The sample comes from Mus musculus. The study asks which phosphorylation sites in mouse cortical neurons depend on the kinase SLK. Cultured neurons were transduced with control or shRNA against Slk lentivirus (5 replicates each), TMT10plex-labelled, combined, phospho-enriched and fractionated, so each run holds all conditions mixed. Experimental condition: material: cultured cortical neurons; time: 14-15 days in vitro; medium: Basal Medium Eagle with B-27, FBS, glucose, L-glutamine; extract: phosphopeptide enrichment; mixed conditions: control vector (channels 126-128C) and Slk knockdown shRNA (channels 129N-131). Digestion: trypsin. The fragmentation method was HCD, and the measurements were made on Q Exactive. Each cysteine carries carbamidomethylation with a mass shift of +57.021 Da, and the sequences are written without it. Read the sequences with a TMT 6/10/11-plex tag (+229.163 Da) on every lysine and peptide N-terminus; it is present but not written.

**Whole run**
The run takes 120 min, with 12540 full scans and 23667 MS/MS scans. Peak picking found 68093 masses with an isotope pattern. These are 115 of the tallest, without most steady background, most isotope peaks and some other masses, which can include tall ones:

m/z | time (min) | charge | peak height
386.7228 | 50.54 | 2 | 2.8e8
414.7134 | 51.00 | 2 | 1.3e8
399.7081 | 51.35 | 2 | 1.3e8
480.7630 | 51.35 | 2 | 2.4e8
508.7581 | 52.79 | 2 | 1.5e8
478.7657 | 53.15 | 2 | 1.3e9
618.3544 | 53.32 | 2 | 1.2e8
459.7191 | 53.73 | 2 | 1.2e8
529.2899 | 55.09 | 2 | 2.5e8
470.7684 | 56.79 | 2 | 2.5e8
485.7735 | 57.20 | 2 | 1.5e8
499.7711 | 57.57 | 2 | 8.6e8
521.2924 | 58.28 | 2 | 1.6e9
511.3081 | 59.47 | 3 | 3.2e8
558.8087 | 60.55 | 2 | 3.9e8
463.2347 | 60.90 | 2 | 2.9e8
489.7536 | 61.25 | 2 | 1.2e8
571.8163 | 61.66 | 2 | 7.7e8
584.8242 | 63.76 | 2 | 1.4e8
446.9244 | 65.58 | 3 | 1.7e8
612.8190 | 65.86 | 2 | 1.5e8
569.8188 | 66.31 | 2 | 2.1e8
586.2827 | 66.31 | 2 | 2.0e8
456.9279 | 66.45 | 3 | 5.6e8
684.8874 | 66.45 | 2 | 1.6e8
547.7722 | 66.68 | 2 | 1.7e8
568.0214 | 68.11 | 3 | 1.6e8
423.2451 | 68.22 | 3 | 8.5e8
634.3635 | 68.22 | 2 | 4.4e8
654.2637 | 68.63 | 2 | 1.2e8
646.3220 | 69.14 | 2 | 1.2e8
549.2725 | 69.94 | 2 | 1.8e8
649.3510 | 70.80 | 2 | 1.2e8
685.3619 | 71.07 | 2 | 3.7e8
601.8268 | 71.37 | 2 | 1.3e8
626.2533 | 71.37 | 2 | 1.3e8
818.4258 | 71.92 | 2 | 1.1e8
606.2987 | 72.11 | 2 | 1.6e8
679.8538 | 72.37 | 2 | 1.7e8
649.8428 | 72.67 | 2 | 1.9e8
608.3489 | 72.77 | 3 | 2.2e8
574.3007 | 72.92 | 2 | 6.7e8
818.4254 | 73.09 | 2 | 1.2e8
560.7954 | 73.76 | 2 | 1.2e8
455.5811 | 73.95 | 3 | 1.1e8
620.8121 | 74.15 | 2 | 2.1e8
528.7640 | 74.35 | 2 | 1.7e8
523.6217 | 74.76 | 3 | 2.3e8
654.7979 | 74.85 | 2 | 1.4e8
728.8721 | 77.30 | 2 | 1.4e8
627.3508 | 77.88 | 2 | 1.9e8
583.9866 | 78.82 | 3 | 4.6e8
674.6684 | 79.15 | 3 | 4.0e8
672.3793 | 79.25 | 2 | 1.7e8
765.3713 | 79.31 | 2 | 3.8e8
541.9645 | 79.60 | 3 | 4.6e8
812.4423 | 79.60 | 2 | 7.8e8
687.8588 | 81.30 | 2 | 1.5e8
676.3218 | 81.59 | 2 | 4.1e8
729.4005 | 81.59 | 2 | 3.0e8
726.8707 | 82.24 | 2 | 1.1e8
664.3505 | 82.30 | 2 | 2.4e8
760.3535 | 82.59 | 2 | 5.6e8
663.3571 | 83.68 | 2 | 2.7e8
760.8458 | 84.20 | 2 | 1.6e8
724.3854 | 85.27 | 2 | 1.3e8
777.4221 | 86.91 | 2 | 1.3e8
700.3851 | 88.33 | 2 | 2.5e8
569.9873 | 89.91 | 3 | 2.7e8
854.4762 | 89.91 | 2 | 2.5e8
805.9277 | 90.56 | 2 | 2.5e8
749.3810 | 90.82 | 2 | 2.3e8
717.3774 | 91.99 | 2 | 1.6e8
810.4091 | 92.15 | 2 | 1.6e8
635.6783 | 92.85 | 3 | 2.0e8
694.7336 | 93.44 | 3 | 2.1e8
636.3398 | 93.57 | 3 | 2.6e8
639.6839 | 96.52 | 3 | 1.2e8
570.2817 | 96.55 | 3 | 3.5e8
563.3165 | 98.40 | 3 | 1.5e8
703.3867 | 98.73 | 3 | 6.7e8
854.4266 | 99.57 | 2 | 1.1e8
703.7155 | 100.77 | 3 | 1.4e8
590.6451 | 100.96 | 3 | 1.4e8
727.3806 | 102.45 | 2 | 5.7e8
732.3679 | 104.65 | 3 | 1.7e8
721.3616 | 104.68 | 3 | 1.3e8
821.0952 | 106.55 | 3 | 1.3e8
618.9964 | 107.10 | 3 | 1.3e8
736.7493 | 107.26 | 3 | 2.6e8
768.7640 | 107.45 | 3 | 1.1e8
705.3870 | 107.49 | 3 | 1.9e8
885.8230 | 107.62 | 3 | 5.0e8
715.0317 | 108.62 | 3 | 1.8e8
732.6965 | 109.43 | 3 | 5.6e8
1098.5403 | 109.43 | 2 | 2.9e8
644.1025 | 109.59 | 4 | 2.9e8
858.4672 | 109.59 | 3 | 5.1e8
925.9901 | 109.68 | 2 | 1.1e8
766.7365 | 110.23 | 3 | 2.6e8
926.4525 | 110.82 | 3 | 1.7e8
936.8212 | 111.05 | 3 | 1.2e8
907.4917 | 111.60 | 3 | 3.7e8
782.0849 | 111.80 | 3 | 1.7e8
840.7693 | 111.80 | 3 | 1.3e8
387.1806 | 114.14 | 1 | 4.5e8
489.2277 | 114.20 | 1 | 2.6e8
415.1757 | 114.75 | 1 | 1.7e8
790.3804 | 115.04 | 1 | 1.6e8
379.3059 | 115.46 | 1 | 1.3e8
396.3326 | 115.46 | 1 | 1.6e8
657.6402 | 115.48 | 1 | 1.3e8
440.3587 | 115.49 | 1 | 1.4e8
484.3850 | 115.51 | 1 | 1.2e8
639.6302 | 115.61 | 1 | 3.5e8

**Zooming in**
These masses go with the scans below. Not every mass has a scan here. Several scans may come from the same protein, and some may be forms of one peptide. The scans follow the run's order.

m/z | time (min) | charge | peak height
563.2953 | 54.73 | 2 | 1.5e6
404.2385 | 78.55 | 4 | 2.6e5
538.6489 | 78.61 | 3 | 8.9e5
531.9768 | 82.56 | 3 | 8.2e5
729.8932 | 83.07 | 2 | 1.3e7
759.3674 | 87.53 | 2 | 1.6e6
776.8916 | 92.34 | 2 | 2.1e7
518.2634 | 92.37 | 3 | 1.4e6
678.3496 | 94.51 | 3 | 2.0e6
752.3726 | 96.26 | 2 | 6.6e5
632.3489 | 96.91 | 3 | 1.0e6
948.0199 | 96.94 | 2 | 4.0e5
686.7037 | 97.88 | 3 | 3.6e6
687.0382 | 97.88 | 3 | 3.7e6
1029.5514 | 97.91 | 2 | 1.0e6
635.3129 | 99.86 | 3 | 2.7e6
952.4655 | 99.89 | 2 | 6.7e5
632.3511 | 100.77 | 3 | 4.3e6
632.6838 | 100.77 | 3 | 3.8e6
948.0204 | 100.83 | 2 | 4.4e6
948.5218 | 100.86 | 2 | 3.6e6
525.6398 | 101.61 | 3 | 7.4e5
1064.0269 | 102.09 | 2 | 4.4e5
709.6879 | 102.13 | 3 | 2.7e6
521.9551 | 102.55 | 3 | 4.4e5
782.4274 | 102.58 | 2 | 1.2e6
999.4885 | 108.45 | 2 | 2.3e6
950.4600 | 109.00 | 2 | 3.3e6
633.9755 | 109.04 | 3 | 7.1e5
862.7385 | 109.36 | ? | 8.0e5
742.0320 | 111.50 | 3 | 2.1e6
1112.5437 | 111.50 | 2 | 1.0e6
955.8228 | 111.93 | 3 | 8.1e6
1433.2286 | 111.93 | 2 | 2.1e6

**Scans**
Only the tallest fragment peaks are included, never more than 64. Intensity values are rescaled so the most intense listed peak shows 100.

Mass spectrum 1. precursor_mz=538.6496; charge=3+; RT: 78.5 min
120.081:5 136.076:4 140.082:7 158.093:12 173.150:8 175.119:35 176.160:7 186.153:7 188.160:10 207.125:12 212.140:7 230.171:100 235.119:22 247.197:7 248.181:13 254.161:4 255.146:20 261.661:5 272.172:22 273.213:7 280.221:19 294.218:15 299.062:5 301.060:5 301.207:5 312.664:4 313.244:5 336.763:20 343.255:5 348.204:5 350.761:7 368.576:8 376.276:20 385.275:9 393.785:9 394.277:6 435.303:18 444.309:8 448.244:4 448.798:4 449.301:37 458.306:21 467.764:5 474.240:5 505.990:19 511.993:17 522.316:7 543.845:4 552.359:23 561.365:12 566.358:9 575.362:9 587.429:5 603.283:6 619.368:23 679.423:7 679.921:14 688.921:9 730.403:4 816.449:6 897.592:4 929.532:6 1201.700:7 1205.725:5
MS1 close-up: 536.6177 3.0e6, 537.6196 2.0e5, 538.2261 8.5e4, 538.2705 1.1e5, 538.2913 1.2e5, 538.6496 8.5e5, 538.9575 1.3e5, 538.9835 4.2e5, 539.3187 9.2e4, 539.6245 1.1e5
Suggested sequence: KLS[+79.9663]QPHLPR (confidence 99%)
Protein: PHD finger protein 3 (Phf3, B2RQG2)
Peak labels:
y1 +R: 175.119
y2 +P: 272.172
y4 +HL: 522.316
y4 2+: 261.661
y5 +P: 619.368
b1 +K: 587.429
b1 2+: 294.218
b2 2+ +L: 350.761
y1-NH3: 158.093
y2-H2O: 254.161
y2-NH3: 255.146
y6-NH3: 730.403
y7-H3PO4: 816.449
y8-H3PO4: 929.532
b3-H3PO4 2+: 385.275
b4-H3PO4: 897.592
b4-H3PO4 2+: 449.301
b6-H3PO4 2+: 566.358
prec-H3PO4 3+: 505.990
internal PHL: 348.204
cleaved tag: 230.171

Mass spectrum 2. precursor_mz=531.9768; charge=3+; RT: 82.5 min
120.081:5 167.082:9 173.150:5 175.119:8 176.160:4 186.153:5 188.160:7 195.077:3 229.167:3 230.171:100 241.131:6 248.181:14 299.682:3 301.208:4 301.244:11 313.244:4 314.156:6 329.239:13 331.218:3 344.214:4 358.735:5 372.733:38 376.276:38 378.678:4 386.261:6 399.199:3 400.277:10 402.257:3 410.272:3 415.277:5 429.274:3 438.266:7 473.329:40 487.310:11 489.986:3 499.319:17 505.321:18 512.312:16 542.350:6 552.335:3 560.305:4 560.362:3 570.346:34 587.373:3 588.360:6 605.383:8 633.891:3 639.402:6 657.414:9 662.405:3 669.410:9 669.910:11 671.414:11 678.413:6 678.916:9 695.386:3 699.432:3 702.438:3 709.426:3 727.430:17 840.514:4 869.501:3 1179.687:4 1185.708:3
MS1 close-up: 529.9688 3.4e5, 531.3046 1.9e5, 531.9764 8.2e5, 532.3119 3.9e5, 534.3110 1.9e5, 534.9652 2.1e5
Suggested sequence: VASTRLPS[+79.9663]PK (confidence 99%)
Protein: BRCA2-interacting transcriptional repressor EMSY (Emsy, Q8BMB0)
Peak labels:
y1 +K: 376.276
y2 +P: 473.329
b1 +V: 329.239
b2 +A: 400.277
b3 +S: 487.310
b4 +T: 588.360
b5 2+ +R: 372.733
b6 2+ +L: 429.274
y3-H3PO4: 542.350
y4-H3PO4: 639.402
y7-H3PO4 2+: 505.321
b4-H2O: 570.346
b5-NH3: 727.430
b6-NH3: 840.514
b8-H3PO4 2+: 512.312
a1: 301.244
a4: 560.362
prec-H3PO4 3+: 499.319
cleaved tag: 230.171

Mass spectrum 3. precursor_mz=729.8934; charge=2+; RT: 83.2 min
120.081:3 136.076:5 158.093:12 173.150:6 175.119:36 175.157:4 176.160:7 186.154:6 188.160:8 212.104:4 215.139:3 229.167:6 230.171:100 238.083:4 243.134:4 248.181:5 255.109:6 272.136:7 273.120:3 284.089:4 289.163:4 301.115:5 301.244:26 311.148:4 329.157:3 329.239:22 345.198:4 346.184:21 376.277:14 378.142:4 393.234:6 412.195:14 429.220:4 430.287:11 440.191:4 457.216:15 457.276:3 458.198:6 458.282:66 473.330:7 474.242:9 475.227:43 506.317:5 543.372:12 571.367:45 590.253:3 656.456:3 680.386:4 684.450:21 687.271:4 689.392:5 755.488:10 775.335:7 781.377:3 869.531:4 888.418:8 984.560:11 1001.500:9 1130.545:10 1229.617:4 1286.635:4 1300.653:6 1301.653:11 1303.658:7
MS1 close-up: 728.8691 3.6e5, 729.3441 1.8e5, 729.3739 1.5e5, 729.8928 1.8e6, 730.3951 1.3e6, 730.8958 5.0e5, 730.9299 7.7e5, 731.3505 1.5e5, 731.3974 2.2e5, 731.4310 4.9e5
Suggested sequence: no peptide assigned

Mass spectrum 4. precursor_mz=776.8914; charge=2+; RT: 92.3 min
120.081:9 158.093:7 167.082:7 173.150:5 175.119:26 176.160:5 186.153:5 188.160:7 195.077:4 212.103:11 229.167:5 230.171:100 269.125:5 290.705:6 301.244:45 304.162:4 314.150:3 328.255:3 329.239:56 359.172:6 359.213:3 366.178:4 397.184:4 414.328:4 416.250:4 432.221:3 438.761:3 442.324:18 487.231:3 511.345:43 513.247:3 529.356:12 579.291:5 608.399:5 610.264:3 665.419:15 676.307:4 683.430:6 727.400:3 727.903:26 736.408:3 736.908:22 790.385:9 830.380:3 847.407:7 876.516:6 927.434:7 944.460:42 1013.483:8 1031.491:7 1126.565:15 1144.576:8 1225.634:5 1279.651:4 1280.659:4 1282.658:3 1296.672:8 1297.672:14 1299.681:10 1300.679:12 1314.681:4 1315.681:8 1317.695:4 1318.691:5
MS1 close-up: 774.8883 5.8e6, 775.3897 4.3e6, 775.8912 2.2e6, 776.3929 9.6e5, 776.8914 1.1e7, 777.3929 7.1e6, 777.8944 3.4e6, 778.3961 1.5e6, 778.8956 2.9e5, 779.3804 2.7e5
Suggested sequence: VIS[+79.9663]PGPNFQER (confidence 99%)
Protein: Palmdelphin (Palmd, Q9JHU2)
Peak labels:
y1 +R: 175.119
y2 +E: 304.162
y3 +Q: 432.221
y4 +F: 579.291
y6 +PN: 790.385
y7 +G: 847.407
y8 +P: 944.460
b1 +V: 329.239
b2 +I: 442.324
y1-NH3: 158.093
y5-NH3: 676.307
y7-NH3: 830.380
y8-NH3: 927.434
y9-H3PO4: 1013.483
y10-H3PO4: 1126.565
b3-H3PO4: 511.345
b4-H3PO4: 608.399
b5-H3PO4: 665.419
b7-H3PO4: 876.516
a1: 301.244
a2: 414.328
prec-H3PO4 2+: 727.903
internal PN: 212.103
internal GPN: 269.125
internal PNF: 359.172
internal PGPN: 366.178
internal PNFQ: 487.231
internal PGPNF: 513.247
imm. F: 120.081
cleaved tag: 230.171

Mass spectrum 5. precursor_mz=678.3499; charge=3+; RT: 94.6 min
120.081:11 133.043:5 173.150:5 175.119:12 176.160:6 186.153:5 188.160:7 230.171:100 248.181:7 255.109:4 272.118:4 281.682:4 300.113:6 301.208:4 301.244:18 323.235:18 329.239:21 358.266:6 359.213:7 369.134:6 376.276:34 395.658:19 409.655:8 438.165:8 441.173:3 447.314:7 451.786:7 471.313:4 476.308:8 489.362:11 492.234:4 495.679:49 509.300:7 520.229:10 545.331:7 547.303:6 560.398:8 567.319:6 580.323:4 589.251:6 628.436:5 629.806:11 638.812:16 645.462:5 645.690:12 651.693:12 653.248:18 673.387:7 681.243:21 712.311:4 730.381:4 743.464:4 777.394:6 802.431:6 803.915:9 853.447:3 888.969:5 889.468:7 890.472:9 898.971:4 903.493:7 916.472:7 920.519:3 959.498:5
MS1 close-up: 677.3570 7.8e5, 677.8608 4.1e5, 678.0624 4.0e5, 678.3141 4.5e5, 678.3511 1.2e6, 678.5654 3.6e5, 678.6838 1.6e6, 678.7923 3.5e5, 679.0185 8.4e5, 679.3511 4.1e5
Suggested sequence: VFS[+79.9663]QENVCDRIK (confidence 99%)
Protein: Capping protein inhibiting regulator of actin like (Cracdl, E9Q3M9)
Peak labels:
y1 +K: 376.276
y2 +I: 489.362
y3 +R: 645.462
y3 2+: 323.235
y5 +CD: 920.519
y7 2+ +NV: 567.319
b1 +V: 329.239
b2 +F: 476.308
y1-H2O: 358.266
y3-NH3: 628.436
y4-NH3: 743.464
y5-NH3: 903.493
y10-H3PO4 2+: 730.381
y11-H3PO4 2+: 803.915
b3-H3PO4: 545.331
b4-H3PO4: 673.387
b5-H3PO4: 802.431
b6-H3PO4: 916.472
a1: 301.244
prec-H3PO4 3+: 645.690
imm. F: 120.081
imm. C(cam): 133.043
cleaved tag: 230.171

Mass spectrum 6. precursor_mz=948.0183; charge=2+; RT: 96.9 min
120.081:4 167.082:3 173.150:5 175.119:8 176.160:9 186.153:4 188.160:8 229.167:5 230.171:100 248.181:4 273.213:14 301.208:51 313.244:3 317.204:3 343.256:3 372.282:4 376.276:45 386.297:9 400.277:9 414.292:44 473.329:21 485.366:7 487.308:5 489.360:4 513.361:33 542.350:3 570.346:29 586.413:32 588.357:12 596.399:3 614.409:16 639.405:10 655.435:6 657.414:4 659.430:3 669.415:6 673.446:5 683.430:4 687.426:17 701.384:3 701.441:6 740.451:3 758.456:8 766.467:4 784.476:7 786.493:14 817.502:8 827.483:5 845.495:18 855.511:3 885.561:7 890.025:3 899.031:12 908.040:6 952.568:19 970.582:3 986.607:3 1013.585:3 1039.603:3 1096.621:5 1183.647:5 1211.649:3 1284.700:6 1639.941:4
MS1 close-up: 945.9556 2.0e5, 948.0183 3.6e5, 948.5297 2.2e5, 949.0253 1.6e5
Suggested sequence: ALVTSGSPAES[+79.9663]PLK (confidence 99%)
Protein: Capping protein inhibiting regulator of actin like (Cracdl, E9Q3M9)
Peak labels:
y1 +K: 376.276
y2 +L: 489.360
y3 +P: 586.413
b1 +A: 301.208
b2 +L: 414.292
b3 +V: 513.361
b4 +T: 614.409
b5 +S: 701.441
b6 +G: 758.456
b7 +S: 845.495
b9 +PA: 1013.585
y4-H3PO4: 655.435
y5-H3PO4: 784.476
y6-H3PO4: 855.511
y7-H3PO4: 952.568
y8-H3PO4: 1039.603
y9-H3PO4: 1096.621
y10-H3PO4: 1183.647
y11-H3PO4: 1284.700
b4-H2O: 596.399
b5-H2O: 683.430
b6-H2O: 740.451
b7-H2O: 827.483
b11-H3PO4: 1211.649
a1: 273.213
a2: 386.297
a3: 485.366
a5: 673.446
a7: 817.502
prec-H3PO4 2+: 899.031
cleaved tag: 230.171

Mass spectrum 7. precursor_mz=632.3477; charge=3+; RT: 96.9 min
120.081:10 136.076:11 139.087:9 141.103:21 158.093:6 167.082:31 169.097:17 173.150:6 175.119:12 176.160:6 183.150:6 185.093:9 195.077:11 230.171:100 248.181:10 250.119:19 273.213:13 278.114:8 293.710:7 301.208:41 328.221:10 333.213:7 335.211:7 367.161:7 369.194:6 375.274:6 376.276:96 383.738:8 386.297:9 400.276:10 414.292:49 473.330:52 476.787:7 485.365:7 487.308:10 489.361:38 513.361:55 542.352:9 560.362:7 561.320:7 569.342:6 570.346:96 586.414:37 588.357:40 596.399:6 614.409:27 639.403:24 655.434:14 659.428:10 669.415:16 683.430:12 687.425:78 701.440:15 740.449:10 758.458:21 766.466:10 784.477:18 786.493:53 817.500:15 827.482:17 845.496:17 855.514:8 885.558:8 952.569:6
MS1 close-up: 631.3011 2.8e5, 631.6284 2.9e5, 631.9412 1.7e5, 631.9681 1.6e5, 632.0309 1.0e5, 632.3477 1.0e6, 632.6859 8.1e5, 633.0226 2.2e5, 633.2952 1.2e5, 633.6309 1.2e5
The same neutral mass as scan 6, in a different charge state and at about the same time. Shared peaks include that scan's b3, b4, b5, b6, b7, y1, y2 and y3.
Suggested sequence: ALVTSGSPAES[+79.9663]PLK (confidence 99%)
Protein: Capping protein inhibiting regulator of actin like (Cracdl, E9Q3M9)
Peak labels:
y1 +K: 376.276
y2 +L: 489.361
y3 +P: 586.414
y3 2+: 293.710
b1 +A: 301.208
b2 +L: 414.292
b3 +V: 513.361
b4 +T: 614.409
b5 +S: 701.440
b6 +G: 758.458
b7 +S: 845.496
y4-H3PO4: 655.434
y4-H3PO4 2+: 328.221
y5-H3PO4: 784.477
y6-H3PO4: 855.514
y7-H3PO4: 952.569
y7-H3PO4 2+: 476.787
b4-H2O: 596.399
b5-H2O: 683.430
b6-H2O: 740.449
b7-H2O: 827.482
a1: 273.213
a2: 386.297
a3: 485.365
a7: 817.500
internal PA-CO: 141.103
internal SP-H2O: 167.082
internal PA: 169.097
internal SP: 185.093
cleaved tag: 230.171

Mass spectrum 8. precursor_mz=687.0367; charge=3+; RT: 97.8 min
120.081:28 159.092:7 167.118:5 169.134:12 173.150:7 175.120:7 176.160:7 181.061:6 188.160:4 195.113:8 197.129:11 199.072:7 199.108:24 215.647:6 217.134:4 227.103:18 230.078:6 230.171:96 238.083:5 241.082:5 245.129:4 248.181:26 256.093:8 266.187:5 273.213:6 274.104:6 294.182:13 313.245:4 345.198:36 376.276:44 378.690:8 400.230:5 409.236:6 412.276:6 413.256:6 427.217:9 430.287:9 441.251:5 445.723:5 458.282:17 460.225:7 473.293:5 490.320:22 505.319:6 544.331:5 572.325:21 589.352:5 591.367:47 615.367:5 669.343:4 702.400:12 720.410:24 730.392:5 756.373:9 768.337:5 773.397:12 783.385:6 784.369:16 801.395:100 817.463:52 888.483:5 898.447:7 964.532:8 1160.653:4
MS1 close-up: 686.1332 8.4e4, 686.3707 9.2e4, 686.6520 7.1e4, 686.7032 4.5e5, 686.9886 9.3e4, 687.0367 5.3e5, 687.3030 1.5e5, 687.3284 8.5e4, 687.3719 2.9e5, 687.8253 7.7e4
Suggested sequence: DINDNPPVFPETNK at M+1 (confidence 99%)
Protein: Protocadherin alpha 12 (Pcdha12, Q91Y18)
Peak labels:
y1 +K: 376.276
y2 +N: 490.320
y3 +T: 591.367
y4 +E: 720.410
y5 +P: 817.463
y5 2+: 409.236
y6 +F: 964.532
y8 +PV: 1160.653
b1 +D: 345.198
b2 +I: 458.282
b3 +N: 572.325
b5 +DN: 801.395
b6 +P: 898.447
y2-NH3: 473.293
y4-H2O: 702.400
y5-H2O 2+: 400.230
b4-H2O: 669.343
b5-H2O: 783.385
b5-NH3: 784.369
a2: 430.287
a3: 544.331
a5: 773.397
internal PP-CO: 167.118
internal PV-CO: 169.134
internal PP: 195.113
internal PV: 197.129
internal PE-CO: 199.108
internal FP-CO: 217.134
internal PE: 227.103
internal ND: 230.078
internal FP: 245.129
internal PPV: 294.182
internal PPVF: 441.251
imm. F: 120.081
cleaved tag: 230.171

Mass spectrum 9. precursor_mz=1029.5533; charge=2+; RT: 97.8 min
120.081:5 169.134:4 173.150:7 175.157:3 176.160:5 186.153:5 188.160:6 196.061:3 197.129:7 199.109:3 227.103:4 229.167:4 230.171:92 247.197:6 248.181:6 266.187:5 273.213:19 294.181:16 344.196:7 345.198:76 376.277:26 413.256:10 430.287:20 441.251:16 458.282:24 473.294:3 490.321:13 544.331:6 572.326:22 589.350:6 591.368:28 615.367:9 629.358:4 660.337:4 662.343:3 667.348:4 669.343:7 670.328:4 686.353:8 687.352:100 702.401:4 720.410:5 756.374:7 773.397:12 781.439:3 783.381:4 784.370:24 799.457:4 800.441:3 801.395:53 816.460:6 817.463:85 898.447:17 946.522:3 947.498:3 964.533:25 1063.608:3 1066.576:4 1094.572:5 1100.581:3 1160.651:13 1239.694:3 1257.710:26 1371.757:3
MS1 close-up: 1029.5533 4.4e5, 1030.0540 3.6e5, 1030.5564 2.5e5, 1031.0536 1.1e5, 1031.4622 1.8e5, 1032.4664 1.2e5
Suggested sequence: DINDNPPVFPETNK (confidence 99%)
Protein: Protocadherin alpha 12 (Pcdha12, Q91Y18)
Peak labels:
y1 +K: 376.277
y2 +N: 490.321
y3 +T: 591.368
y4 +E: 720.410
y5 +P: 817.463
y6 +F: 964.533
y7 +V: 1063.608
y8 +P: 1160.651
y9 +P: 1257.710
y9 2+: 629.358
y10 +N: 1371.757
b1 +D: 345.198
b2 +I: 458.282
b3 +N: 572.326
b4 +D: 687.352
b5 +N: 801.395
b6 +P: 898.447
b8 +PV: 1094.572
y2-NH3: 473.294
y4-H2O: 702.401
y5-H2O: 799.457
y5-NH3: 800.441
y6-H2O: 946.522
y6-NH3: 947.498
y9-H2O: 1239.694
b4-H2O: 669.343
b4-NH3: 670.328
b5-H2O: 783.381
b5-NH3: 784.370
a2: 430.287
a3: 544.331
a5: 773.397
a8: 1066.576
internal PV-CO: 169.134
internal PV: 197.129
internal PE-CO: 199.109
internal PE: 227.103
internal PPV: 294.181
internal PVF: 344.196
internal PPVF: 441.251
internal PPVFPE: 667.348
imm. F: 120.081
cleaved tag: 230.171

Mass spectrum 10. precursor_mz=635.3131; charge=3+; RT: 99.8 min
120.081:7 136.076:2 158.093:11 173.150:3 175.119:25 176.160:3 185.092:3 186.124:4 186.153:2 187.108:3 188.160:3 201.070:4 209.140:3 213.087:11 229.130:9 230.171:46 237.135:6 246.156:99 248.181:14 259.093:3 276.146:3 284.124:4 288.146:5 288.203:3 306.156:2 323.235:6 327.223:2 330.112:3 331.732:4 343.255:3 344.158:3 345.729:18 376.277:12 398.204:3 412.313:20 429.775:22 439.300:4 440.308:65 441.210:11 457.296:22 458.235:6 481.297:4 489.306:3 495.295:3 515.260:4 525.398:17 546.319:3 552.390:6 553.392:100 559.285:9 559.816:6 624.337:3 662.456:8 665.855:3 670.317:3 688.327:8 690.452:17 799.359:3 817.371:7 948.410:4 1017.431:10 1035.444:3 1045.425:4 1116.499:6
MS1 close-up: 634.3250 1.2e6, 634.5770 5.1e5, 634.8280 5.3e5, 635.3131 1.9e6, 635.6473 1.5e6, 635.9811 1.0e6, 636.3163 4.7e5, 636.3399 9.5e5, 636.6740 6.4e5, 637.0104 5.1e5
Suggested sequence: PLLHVS[+79.9663]MEETPDAR (confidence 99%)
Protein: Capping protein inhibiting regulator of actin like (Cracdl, E9Q3M9)
Peak labels:
y1 +R: 175.119
y2 +A: 246.156
y4 +PD: 458.235
y5 +T: 559.285
y6 +E: 688.327
y7 +E: 817.371
y8 +M: 948.410
b1 +P: 327.223
b2 +L: 440.308
b3 +L: 553.392
b4 +H: 690.452
b4 2+: 345.729
y1-NH3: 158.093
y2-NH3: 229.130
y3-NH3: 344.158
y4-NH3: 441.210
y6-H2O: 670.317
y7-H2O: 799.359
y9-H3PO4: 1017.431
y10-H3PO4: 1116.499
b6-H3PO4 2+: 429.775
b7-H3PO4 2+: 495.295
b8-H3PO4 2+: 559.816
b9-H3PO4 2+: 624.337
a2: 412.313
a3: 525.398
a4: 662.456
internal PD-CO: 185.092
internal HV-CO: 209.140
internal PD: 213.087
internal HV: 237.135
internal EE: 259.093
internal PDA: 284.124
cleaved tag: 230.171

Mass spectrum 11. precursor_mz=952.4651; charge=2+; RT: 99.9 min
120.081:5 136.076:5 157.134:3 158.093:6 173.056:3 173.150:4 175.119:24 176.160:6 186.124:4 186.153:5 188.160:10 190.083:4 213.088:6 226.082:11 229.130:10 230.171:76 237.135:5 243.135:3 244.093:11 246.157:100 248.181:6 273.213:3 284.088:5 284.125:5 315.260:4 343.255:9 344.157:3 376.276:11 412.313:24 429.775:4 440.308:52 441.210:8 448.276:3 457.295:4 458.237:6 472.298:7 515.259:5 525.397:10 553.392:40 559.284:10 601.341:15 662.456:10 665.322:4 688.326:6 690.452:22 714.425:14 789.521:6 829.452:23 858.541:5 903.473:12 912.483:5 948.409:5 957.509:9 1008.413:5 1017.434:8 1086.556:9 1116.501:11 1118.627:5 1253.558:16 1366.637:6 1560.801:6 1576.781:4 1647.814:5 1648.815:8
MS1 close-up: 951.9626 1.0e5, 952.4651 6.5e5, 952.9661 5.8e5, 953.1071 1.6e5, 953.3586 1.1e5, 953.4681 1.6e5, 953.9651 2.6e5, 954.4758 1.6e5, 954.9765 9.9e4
Same neutral mass as scan 10, at another charge and at about the same time. Shared peaks include scan 10's b3, b4, y1, y2, y4, y5, y6 and y8.
Suggested sequence: PLLHVS[+79.9663]MEETPDAR (confidence 99%)
Protein: Capping protein inhibiting regulator of actin like (Cracdl, E9Q3M9)
Peak labels:
y1 +R: 175.119
y2 +A: 246.157
y4 +PD: 458.237
y5 +T: 559.284
y6 +E: 688.326
y8 +ME: 948.409
b2 +PL: 440.308
b3 +L: 553.392
b4 +H: 690.452
b5 +V: 789.521
y1-NH3: 158.093
y2-NH3: 229.130
y3-NH3: 344.157
y4-NH3: 441.210
y9-H3PO4: 1017.434
y10-H3PO4: 1116.501
y11-H3PO4: 1253.558
y12-H3PO4: 1366.637
b6-H3PO4: 858.541
b8-H3PO4: 1118.627
b12-H3PO4: 1560.801
a2: 412.313
a3: 525.397
a4: 662.456
prec-H3PO4 2+: 903.473
internal PD: 213.088
internal HV: 237.135
internal PDA: 284.125
cleaved tag: 230.171

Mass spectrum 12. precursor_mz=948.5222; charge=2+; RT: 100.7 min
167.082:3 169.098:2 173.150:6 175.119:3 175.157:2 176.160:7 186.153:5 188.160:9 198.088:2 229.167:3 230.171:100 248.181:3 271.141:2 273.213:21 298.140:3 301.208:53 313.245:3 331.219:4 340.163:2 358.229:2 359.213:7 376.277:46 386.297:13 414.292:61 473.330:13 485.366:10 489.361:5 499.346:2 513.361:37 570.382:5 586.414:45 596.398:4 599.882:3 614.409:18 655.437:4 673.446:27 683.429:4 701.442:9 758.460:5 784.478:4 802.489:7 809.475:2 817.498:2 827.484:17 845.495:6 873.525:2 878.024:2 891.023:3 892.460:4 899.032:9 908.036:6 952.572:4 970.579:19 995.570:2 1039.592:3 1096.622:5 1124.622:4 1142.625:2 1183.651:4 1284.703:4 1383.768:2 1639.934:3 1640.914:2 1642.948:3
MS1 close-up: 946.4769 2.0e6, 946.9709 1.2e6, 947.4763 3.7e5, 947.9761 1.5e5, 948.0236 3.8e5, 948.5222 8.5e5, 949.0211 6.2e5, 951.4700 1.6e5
Suggested sequence: ALVTSGS[+79.9663]PAESPLK at M+1 (confidence 99%)
Protein: Capping protein inhibiting regulator of actin like (Cracdl, E9Q3M9)
Peak labels:
y1 +K: 376.277
y2 +L: 489.361
y3 +P: 586.414
y4 +S: 673.446
y5 +E: 802.489
y6 +A: 873.525
y7 +P: 970.579
b1 +A: 301.208
b2 +L: 414.292
b3 +V: 513.361
b4 +T: 614.409
b5 +S: 701.442
b6 +G: 758.460
y4-H2O: 655.437
y5-H2O: 784.478
y7-H2O: 952.572
y8-H3PO4: 1039.592
y9-H3PO4: 1096.622
y10-H3PO4: 1183.651
y11-H3PO4: 1284.703
y12-H3PO4: 1383.768
b4-H2O: 596.398
b5-H2O: 683.429
b7-H3PO4: 827.484
b9-H3PO4: 995.570
b10-H3PO4: 1124.622
a1: 273.213
a2: 386.297
a3: 485.366
prec-H3PO4 2+: 899.032
internal PA: 169.098
internal PAE: 298.140
cleaved tag: 230.171

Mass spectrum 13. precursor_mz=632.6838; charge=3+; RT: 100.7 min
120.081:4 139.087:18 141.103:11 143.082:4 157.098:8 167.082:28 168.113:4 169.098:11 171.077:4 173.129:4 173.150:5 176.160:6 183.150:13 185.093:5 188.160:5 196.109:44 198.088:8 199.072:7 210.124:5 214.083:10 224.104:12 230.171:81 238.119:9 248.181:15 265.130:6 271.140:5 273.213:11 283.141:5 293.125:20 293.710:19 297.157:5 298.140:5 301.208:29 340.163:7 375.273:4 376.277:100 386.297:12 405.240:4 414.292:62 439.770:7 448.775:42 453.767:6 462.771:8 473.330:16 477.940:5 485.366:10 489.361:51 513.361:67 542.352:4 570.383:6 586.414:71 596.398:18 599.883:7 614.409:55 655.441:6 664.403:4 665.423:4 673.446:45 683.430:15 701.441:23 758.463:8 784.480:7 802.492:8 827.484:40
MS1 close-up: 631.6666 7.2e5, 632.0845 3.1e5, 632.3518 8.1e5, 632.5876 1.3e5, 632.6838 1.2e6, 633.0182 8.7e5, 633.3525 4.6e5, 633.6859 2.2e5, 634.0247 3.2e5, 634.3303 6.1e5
Suggested sequence: ALVTSGS[+79.9663]PAESPLK at M+1 (confidence 99%)
Protein: Capping protein inhibiting regulator of actin like (Cracdl, E9Q3M9)
Peak labels:
y1 +K: 376.277
y2 +L: 489.361
y3 +P: 586.414
y3 2+: 293.710
y4 +S: 673.446
y5 +E: 802.492
b1 +A: 301.208
b2 +L: 414.292
b3 +V: 513.361
b4 +T: 614.409
b5 +S: 701.441
b6 +G: 758.463
y4-H2O: 655.441
y5-H2O: 784.480
b4-H2O: 596.398
b5-H2O: 683.430
b7-H3PO4: 827.484
a1: 273.213
a2: 386.297
a3: 485.366
internal PA-CO: 141.103
internal SP-CO: 157.098
internal SP-H2O: 167.082
internal PA: 169.098
internal SP: 185.093
internal PAE: 298.140
cleaved tag: 230.171

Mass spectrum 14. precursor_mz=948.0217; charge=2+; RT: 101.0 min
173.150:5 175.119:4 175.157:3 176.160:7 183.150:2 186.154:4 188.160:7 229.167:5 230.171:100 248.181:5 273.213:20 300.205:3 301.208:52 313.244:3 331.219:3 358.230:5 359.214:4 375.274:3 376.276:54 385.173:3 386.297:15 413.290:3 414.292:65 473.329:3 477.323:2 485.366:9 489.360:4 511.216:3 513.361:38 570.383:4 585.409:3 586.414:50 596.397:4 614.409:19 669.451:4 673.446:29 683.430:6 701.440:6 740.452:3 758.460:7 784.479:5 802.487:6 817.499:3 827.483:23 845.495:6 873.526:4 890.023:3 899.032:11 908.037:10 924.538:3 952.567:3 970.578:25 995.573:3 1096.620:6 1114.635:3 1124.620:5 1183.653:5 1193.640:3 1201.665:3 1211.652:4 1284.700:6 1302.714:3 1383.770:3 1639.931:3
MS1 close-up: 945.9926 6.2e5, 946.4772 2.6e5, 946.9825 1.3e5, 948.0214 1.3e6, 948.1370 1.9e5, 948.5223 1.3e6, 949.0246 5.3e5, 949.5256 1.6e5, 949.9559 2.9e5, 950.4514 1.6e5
The same precursor as scan 6, but 4 min later. A modification may sit on another residue here, which would move the fragments between the two sites. Recurring here: that scan's b2, b3, b4, b5, b6, y1, y2 and y3.
Suggested sequence: ALVTSGS[+79.9663]PAESPLK (confidence 99%)
Protein: Capping protein inhibiting regulator of actin like (Cracdl, E9Q3M9)
Peak labels:
y1 +K: 376.276
y2 +L: 489.360
y3 +P: 586.414
y4 +S: 673.446
y5 +E: 802.487
y6 +A: 873.526
y7 +P: 970.578
b1 +A: 301.208
b2 +L: 414.292
b3 +V: 513.361
b4 +T: 614.409
b5 +S: 701.440
b6 +G: 758.460
y5-H2O: 784.479
y7-H2O: 952.567
y9-H3PO4: 1096.620
y10-H3PO4: 1183.653
y11-H3PO4: 1284.700
y12-H3PO4: 1383.770
b4-H2O: 596.397
b5-H2O: 683.430
b6-H2O: 740.452
b7-H3PO4: 827.483
b8-H3PO4: 924.538
b9-H3PO4: 995.573
b10-H3PO4: 1124.620
b11-H3PO4: 1211.652
a1: 273.213
a2: 386.297
a3: 485.366
prec-H3PO4 2+: 899.032
internal PAES: 385.173
cleaved tag: 230.171

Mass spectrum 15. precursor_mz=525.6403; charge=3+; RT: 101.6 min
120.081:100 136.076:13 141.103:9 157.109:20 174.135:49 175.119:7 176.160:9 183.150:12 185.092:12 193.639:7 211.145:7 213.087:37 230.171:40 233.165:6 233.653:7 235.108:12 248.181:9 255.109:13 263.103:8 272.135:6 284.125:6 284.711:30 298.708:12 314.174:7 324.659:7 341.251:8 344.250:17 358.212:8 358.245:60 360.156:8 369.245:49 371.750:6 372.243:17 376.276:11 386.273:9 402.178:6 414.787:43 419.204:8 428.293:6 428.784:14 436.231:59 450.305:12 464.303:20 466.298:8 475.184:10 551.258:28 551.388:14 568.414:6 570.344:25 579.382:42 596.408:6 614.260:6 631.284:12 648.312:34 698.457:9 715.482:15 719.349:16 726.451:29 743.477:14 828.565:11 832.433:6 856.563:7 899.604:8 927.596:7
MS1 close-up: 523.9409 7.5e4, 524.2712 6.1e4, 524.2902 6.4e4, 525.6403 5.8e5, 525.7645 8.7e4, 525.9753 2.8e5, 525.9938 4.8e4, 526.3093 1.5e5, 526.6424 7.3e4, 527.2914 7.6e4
Suggested sequence: AAM[+15.9949]EAINPRK (confidence 90%)
Protein: Elongator complex protein 1 (Elp1, Q7TT37)
Peak labels:
y1 +K: 376.276
y4 +NPR: 743.477
y5 +I: 856.563
y5 2+: 428.784
y6 +A: 927.596
y6 2+: 464.303
b2 +AA: 372.243
b4 +M[+15.9949]E: 648.312
b5 +A: 719.349
b6 +I: 832.433
y4-NH3: 726.451
a2: 344.250
cleaved tag: 230.171

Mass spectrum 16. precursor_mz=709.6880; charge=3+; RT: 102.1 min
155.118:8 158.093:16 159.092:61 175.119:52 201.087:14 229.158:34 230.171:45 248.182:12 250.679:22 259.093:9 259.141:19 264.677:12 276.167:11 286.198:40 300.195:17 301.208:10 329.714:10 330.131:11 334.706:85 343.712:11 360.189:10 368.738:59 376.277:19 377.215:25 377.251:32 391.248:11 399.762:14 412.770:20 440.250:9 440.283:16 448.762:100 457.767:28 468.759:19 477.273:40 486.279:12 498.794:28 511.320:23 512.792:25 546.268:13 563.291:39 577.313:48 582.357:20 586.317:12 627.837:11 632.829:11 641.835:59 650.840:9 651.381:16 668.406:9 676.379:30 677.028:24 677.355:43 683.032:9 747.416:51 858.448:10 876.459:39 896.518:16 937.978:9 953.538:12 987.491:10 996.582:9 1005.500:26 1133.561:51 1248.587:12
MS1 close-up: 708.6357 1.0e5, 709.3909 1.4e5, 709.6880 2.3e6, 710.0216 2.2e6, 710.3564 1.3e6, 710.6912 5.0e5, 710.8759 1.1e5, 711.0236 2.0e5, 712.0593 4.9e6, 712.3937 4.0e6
Suggested sequence: ARAAS[+79.9663]LDGAEEALWTTR (confidence 99%)
Protein: Long-chain-fatty-acid--CoA ligase ACSBG1 (Acsbg1, Q99PU5)
Peak labels:
y1 +R: 175.119
y2 +T: 276.167
y3 +T: 377.215
y4 +W: 563.291
y5 +L: 676.379
y6 +A: 747.416
y7 +E: 876.459
y8 +E: 1005.500
y10 +GA: 1133.561
y11 +D: 1248.587
b1 +A: 301.208
b2 2+ +R: 229.158
b3 2+ +A: 264.677
b4 2+ +A: 300.195
y1-NH3: 158.093
y2-NH3: 259.141
y3-NH3: 360.189
y4-NH3: 546.268
y7-H2O: 858.448
y8-H2O: 987.491
b2-NH3: 440.283
b3-NH3: 511.320
b4-NH3: 582.357
b5-H3PO4: 668.406
b5-H3PO4 2+: 334.706
b6-H3PO4 2+: 391.248
b7-H3PO4: 896.518
b7-H3PO4 2+: 448.762
b8-H3PO4: 953.538
b8-H3PO4 2+: 477.273
b9-H3PO4 2+: 512.792
b10-H3PO4 2+: 577.313
b11-H3PO4 2+: 641.835
b12-H3PO4 2+: 677.355
prec-H3PO4 3+: 677.028
internal AE: 201.087
internal EE: 259.093
internal AEE: 330.131
imm. W: 159.092
cleaved tag: 230.171

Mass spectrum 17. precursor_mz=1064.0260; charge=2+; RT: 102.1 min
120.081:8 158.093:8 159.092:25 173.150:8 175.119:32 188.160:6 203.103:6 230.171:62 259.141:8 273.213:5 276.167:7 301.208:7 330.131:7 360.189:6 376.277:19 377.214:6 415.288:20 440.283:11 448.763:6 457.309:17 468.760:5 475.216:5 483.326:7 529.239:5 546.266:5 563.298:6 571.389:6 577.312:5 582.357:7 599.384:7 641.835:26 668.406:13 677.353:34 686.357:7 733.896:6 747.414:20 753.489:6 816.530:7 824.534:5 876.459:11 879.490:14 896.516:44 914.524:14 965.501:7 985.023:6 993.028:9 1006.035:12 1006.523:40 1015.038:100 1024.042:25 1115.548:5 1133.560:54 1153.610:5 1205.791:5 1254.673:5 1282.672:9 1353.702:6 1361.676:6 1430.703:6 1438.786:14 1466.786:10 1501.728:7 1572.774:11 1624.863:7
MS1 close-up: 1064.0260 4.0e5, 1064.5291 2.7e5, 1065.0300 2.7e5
The same neutral mass as scan 16, at another charge and at about the same time. The peaks in common include scan 16's b1, y1, y2, y3, y4, y6, y7 and y10.
Suggested sequence: ARAAS[+79.9663]LDGAEEALWTTR (confidence 99%)
Protein: Long-chain-fatty-acid--CoA ligase ACSBG1 (Acsbg1, Q99PU5)
Peak labels:
y1 +R: 175.119
y2 +T: 276.167
y3 +T: 377.214
y4 +W: 563.298
y6 +AL: 747.414
y7 +E: 876.459
y10 +GAE: 1133.560
y12 +LD: 1361.676
b1 +A: 301.208
b2 +R: 457.309
b4 +AA: 599.384
y1-NH3: 158.093
y2-NH3: 259.141
y3-NH3: 360.189
y4-NH3: 546.266
y10-H2O: 1115.548
y13-H3PO4: 1430.703
y14-H3PO4: 1501.728
y15-H3PO4: 1572.774
b2-NH3: 440.283
b4-NH3: 582.357
b5-H3PO4: 668.406
b7-H3PO4: 896.516
b10-H3PO4: 1153.610
b10-H3PO4 2+: 577.312
b11-H3PO4: 1282.672
b11-H3PO4 2+: 641.835
b12-H3PO4: 1353.702
b12-H3PO4 2+: 677.353
b13-H3PO4: 1466.786
b13-H3PO4 2+: 733.896
a1: 273.213
a4: 571.389
prec-H3PO4 2+: 1015.038
internal TT: 203.103
internal AEE: 330.131
imm. W: 159.092
cleaved tag: 230.171

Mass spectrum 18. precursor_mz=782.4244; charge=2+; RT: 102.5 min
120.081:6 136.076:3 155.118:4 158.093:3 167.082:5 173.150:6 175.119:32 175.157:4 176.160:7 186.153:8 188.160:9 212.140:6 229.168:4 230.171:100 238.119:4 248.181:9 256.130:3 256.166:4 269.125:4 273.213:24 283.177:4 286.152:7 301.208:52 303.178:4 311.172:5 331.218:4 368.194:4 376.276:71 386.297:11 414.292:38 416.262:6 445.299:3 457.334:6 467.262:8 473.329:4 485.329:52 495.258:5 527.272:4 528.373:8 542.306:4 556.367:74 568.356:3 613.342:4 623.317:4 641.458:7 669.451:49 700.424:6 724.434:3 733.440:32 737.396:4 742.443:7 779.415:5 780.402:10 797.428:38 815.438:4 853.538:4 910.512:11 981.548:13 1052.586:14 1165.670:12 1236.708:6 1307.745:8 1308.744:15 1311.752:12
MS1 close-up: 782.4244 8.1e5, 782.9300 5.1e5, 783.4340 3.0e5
Suggested sequence: ALAALPSAGS[+79.9663]LQR (confidence 90%)
Protein: Protein scribble homolog (Scrib, Q80U72)
Peak labels:
y1 +R: 175.119
y2 +Q: 303.178
y3 +L: 416.262
b1 +A: 301.208
b2 +L: 414.292
b3 +A: 485.329
b4 +A: 556.367
b5 +L: 669.451
b7 +PS: 853.538
y1-NH3: 158.093
y2-NH3: 286.152
y5-H3PO4: 542.306
y6-H3PO4: 613.342
y8-H3PO4: 797.428
y9-H3PO4: 910.512
y10-H3PO4: 981.548
y11-H3PO4: 1052.586
y12-H3PO4: 1165.670
y12-H2O 2+: 623.317
a1: 273.213
a2: 386.297
a3: 457.334
a4: 528.373
a5: 641.458
prec-H3PO4 2+: 733.440
internal PSA-H2O: 238.119
internal PSA: 256.130
internal LAA: 256.166
cleaved tag: 230.171

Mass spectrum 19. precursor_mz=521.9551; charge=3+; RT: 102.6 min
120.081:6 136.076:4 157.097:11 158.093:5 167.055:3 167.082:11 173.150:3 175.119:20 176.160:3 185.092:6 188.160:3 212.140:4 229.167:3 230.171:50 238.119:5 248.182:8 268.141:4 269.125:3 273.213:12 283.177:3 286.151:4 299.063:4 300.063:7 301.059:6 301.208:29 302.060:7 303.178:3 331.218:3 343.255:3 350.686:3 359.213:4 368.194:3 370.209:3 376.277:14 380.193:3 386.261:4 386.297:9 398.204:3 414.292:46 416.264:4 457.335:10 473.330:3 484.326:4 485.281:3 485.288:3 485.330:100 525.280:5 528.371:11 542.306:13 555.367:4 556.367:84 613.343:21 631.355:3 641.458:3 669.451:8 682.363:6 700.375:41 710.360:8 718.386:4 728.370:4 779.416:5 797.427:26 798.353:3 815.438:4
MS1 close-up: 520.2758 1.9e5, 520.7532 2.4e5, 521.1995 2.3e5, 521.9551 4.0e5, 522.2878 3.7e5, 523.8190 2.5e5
Same neutral mass as scan 18, at another charge and at about the same time. Shared peaks include that scan's b1, b2, b3, b4, b5, y1, y2 and y3.
Suggested sequence: ALAALPSAGS[+79.9663]LQR (confidence 98%)
Protein: Protein scribble homolog (Scrib, Q80U72)
Peak labels:
y1 +R: 175.119
y2 +Q: 303.178
y3 +L: 416.264
y7: 798.353
b1 +A: 301.208
b2 +L: 414.292
b3 +A: 485.330
b4 +A: 556.367
b5 +L: 669.451
y1-NH3: 158.093
y2-NH3: 286.151
y4-H3PO4: 485.281
y5-H3PO4: 542.306
y6-H3PO4: 613.343
y7-H3PO4: 700.375
y8-H3PO4: 797.427
a1: 273.213
a2: 386.297
a3: 457.335
a4: 528.371
a5: 641.458
internal PS-CO: 157.097
internal PS-H2O: 167.082
internal PS: 185.092
cleaved tag: 230.171

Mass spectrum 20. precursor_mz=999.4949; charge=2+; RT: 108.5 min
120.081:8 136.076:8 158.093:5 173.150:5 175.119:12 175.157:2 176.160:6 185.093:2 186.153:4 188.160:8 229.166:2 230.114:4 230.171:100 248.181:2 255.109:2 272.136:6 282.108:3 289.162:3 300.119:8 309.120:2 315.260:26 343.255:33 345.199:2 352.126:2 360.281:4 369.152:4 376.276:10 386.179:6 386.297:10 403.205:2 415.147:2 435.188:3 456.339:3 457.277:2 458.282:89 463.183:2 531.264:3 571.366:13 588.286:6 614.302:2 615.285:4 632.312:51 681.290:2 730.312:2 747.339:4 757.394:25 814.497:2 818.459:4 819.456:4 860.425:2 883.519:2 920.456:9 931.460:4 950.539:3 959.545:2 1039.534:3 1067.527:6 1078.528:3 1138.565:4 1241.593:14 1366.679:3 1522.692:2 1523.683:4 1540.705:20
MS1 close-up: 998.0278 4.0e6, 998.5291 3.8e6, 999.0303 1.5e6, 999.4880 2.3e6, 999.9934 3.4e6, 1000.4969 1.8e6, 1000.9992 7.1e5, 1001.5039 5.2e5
Suggested sequence: LDPSDYFALDTQNNR (confidence 99%)
Protein: Protocadherin alpha 12 (Pcdha12, Q91Y18)
Peak labels:
y1 +R: 175.119
y2 +N: 289.162
y3 +N: 403.205
y4 +Q: 531.264
y5 +T: 632.312
y6 +D: 747.339
y7 +L: 860.425
y8 +A: 931.460
y9 +F: 1078.528
y10 +Y: 1241.593
y13 +PSD: 1540.705
b1 +L: 343.255
b2 +D: 458.282
b5 +PSD: 757.394
b6 +Y: 920.456
b7 +F: 1067.527
b8 +A: 1138.565
b10 +LD: 1366.679
y1-NH3: 158.093
y2-NH3: 272.136
y3-NH3: 386.179
y5-H2O: 614.302
y5-NH3: 615.285
y6-NH3: 730.312
y13-H2O: 1522.692
y13-NH3: 1523.683
a1: 315.260
a7: 1039.534
internal PS: 185.093
internal TQ: 230.114
internal DPS-H2O: 282.108
internal DPS: 300.119
internal DPSD: 415.147
internal PSDY: 463.183
internal PSDYFA: 681.290
imm. F: 120.081
imm. Y: 136.076
cleaved tag: 230.171

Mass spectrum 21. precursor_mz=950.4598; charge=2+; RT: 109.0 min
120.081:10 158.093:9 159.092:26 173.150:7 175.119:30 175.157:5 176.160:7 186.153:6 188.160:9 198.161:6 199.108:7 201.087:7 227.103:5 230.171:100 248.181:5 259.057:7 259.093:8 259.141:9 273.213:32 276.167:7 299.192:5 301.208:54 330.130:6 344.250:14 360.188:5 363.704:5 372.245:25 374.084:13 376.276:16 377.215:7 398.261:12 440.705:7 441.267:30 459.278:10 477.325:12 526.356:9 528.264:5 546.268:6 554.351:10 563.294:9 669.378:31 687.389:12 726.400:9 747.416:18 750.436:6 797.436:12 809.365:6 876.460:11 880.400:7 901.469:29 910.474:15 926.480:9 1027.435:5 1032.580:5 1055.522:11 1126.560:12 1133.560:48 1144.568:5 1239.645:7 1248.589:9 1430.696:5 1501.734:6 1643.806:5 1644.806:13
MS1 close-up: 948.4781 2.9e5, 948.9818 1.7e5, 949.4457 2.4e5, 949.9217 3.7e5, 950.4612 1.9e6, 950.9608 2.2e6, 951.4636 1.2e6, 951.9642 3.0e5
Relative to scan 17, this peptide measures about 227.13 Da lighter. Shared peaks include scan 17's b1, y1, y2, y3, y4, y6, y7 and y10. Shifted by that mass: scan 17's b4 to 372.245 (b2 here).
Suggested sequence: AAS[+79.9663]LDGAEEALWTTR (confidence 99%)
Protein: Long-chain-fatty-acid--CoA ligase ACSBG1 (Acsbg1, Q99PU5)
Peak labels:
y1 +R: 175.119
y2 +T: 276.167
y3 +T: 377.215
y4 +W: 563.294
y6 +AL: 747.416
y7 +E: 876.460
y10 +GAE: 1133.560
y11 +D: 1248.589
b1 +A: 301.208
b2 +A: 372.245
y1-NH3: 158.093
y2-NH3: 259.141
y3-NH3: 360.188
y4-NH3: 546.268
y13-H3PO4: 1430.696
y14-H3PO4: 1501.734
b3-H3PO4: 441.267
b4-H3PO4: 554.351
b5-H3PO4: 669.378
b6-H3PO4: 726.400
b7-H3PO4: 797.436
b8-H3PO4: 926.480
b9-H3PO4: 1055.522
b10-H3PO4: 1126.560
b11-H3PO4: 1239.645
a1: 273.213
a2: 344.250
prec-H3PO4 2+: 901.469
internal AE: 201.087
internal EE: 259.093
internal AEE: 330.130
imm. W: 159.092
cleaved tag: 230.171

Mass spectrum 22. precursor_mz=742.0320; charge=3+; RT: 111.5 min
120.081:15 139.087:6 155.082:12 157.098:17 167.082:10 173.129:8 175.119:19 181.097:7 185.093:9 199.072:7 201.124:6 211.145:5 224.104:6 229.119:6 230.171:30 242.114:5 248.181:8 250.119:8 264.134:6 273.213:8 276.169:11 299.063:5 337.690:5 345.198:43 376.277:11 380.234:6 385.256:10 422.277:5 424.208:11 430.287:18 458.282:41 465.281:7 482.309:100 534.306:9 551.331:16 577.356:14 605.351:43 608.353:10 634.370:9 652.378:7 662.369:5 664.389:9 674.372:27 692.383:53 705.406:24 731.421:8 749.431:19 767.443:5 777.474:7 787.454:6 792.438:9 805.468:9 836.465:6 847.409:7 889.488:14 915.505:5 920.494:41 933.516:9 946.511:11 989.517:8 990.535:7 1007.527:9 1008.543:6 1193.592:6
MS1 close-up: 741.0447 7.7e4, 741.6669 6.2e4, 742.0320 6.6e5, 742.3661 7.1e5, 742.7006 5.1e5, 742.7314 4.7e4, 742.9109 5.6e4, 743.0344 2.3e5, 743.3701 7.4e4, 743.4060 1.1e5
Suggested sequence: DLFSLDSEGPSPTS[+79.9663]PPLR (confidence 98%)
Protein: PAXIP1-associated glutamate-rich protein 1A (Pagr1a, Q99L02)
Peak labels:
y1 +R: 175.119
y3 +PL: 385.256
y4 +P: 482.309
y7 +PTS[+79.9663]: 847.409
y7 2+: 424.208
b1 +D: 345.198
b2 +L: 458.282
b3 +F: 605.351
b4 +S: 692.383
b5 +L: 805.468
b6 +D: 920.494
b7 +S: 1007.527
b9 +EG: 1193.592
y4-NH3: 465.281
y5-H3PO4: 551.331
y5-H3PO4 2+: 276.169
y6-H3PO4: 652.378
y7-H3PO4: 749.431
y8-H3PO4: 836.465
y9-H3PO4: 933.516
y10-H3PO4: 990.535
b4-H2O: 674.372
b5-H2O: 787.454
b7-H2O: 989.517
a2: 430.287
a3: 577.356
a4: 664.389
a5: 777.474
internal GP: 155.082
internal PS-CO: 157.098
internal PS-H2O: 167.082
internal SL-CO: 173.129
internal PS: 185.093
internal SL: 201.124
internal PL: 211.145
internal GPS-H2O: 224.104
internal LD: 229.119
internal GPS: 242.114
imm. F: 120.081
cleaved tag: 230.171

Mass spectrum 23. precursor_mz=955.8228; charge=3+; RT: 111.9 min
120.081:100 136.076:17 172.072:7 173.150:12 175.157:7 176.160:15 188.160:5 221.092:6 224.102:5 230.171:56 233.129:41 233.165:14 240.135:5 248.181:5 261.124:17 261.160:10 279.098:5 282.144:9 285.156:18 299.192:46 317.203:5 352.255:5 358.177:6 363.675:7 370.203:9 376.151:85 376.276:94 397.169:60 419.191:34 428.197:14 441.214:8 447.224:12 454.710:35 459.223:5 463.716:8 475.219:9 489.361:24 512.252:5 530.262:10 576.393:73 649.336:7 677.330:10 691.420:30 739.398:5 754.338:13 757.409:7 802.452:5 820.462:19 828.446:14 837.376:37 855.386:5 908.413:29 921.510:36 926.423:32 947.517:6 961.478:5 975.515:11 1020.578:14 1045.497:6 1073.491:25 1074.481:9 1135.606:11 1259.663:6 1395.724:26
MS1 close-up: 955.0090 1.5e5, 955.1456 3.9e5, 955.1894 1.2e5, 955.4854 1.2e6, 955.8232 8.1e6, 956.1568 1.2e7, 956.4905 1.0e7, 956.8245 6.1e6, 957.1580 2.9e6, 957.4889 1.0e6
Suggested sequence: S[+79.9663]PPYTAFLGNLPYDVTEDSIK (confidence 99%)
Protein: Eukaryotic translation initiation factor 4B (Eif4b, Q8BGD9)
Peak labels:
y1 +K: 376.276
y2 +I: 489.361
y3 +S: 576.393
y4 +D: 691.420
y5 +E: 820.462
y6 +T: 921.510
y7 +V: 1020.578
y8 +D: 1135.606
y10 +PY: 1395.724
b1 +S[+79.9663]: 397.169
b4 +PPY: 754.338
b5 +T: 855.386
b6 +A: 926.423
b7 +F: 1073.491
y5-H2O: 802.452
b5-H3PO4: 757.409
b5-H2O: 837.376
b6-H3PO4: 828.446
b6-H2O: 908.413
b7-H3PO4: 975.515
b10-H3PO4: 1259.663
a7: 1045.497
internal GN: 172.072
internal PY-CO: 233.129
internal FL-CO: 233.165
internal PY: 261.124
internal FL: 261.160
internal YD: 279.098
internal LGN: 285.156
internal PPY: 358.177
internal PYD: 376.151
internal PPYT: 459.223
internal PYDV: 475.219
internal PPYTA: 530.262
internal PPYTAF: 677.330
imm. F: 120.081
imm. Y: 136.076
cleaved tag: 230.171

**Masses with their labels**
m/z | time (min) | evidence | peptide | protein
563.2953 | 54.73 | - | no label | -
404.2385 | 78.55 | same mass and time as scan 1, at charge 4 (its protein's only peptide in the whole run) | KLS[+79.9663]QPHLPR | Phf3 (rests on one peptide)
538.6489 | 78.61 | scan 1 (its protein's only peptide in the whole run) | KLS[+79.9663]QPHLPR | Phf3 (rests on one peptide)
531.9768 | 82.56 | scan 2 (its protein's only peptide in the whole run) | VASTRLPS[+79.9663]PK | Emsy (rests on one peptide)
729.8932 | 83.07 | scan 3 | no label | -
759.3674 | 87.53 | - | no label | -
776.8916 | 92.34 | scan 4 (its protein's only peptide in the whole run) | VIS[+79.9663]PGPNFQER | Palmd (rests on one peptide)
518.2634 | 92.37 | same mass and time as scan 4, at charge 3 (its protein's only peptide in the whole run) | VIS[+79.9663]PGPNFQER | Palmd (rests on one peptide)
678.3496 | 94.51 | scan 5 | VFS[+79.9663]QENVCDRIK | Cracdl
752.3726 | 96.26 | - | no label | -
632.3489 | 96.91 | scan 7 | ALVTSGSPAES[+79.9663]PLK | Cracdl
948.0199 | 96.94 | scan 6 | ALVTSGSPAES[+79.9663]PLK | Cracdl
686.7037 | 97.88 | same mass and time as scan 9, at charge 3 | DINDNPPVFPETNK | Pcdha12
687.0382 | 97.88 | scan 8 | DINDNPPVFPETNK at M+1 | Pcdha12
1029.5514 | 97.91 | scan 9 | DINDNPPVFPETNK | Pcdha12
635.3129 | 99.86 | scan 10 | PLLHVS[+79.9663]MEETPDAR | Cracdl
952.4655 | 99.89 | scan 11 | PLLHVS[+79.9663]MEETPDAR | Cracdl
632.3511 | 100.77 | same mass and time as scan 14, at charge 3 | ALVTSGS[+79.9663]PAESPLK | Cracdl
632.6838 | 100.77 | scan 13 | ALVTSGS[+79.9663]PAESPLK at M+1 | Cracdl
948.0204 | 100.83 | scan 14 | ALVTSGS[+79.9663]PAESPLK | Cracdl
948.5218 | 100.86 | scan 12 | ALVTSGS[+79.9663]PAESPLK at M+1 | Cracdl
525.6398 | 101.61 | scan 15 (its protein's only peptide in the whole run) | AAM[+15.9949]EAINPRK | Elp1 (rests on one peptide)
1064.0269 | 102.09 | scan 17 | ARAAS[+79.9663]LDGAEEALWTTR | Acsbg1
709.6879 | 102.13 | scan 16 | ARAAS[+79.9663]LDGAEEALWTTR | Acsbg1
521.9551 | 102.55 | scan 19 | ALAALPSAGS[+79.9663]LQR | Scrib
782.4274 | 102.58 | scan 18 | ALAALPSAGS[+79.9663]LQR | Scrib
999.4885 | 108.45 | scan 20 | LDPSDYFALDTQNNR | Pcdha12
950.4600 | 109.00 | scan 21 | AAS[+79.9663]LDGAEEALWTTR | Acsbg1
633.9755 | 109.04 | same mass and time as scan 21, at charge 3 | AAS[+79.9663]LDGAEEALWTTR | Acsbg1
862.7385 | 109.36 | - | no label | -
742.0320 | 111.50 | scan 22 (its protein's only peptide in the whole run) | DLFSLDSEGPSPTS[+79.9663]PPLR | Pagr1a (rests on one peptide)
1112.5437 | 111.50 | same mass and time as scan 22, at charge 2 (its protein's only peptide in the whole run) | DLFSLDSEGPSPTS[+79.9663]PPLR | Pagr1a (rests on one peptide)
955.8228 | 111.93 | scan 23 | S[+79.9663]PPYTAFLGNLPYDVTEDSIK | Eif4b
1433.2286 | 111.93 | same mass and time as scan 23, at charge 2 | S[+79.9663]PPYTAFLGNLPYDVTEDSIK | Eif4b

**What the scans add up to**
- Scans 5, 6, 7, 10, 11, 12, 13 and 14: 3 peptides of Capping protein inhibiting regulator of actin like (Cracdl, E9Q3M9). These scans cover residues 111-122, 272-285 and 724-737 of its 1175 residues.
- Scans 8, 9 and 20: 2 peptides of Protocadherin alpha 12 (Pcdha12, Q91Y18). These scans cover residues 125-138 and 172-186 of its 950 residues.
- Scans 16, 17 and 21: 2 peptides of Long-chain-fatty-acid--CoA ligase ACSBG1 (Acsbg1, Q99PU5). These scans cover residues 66-82 of its 721 residues.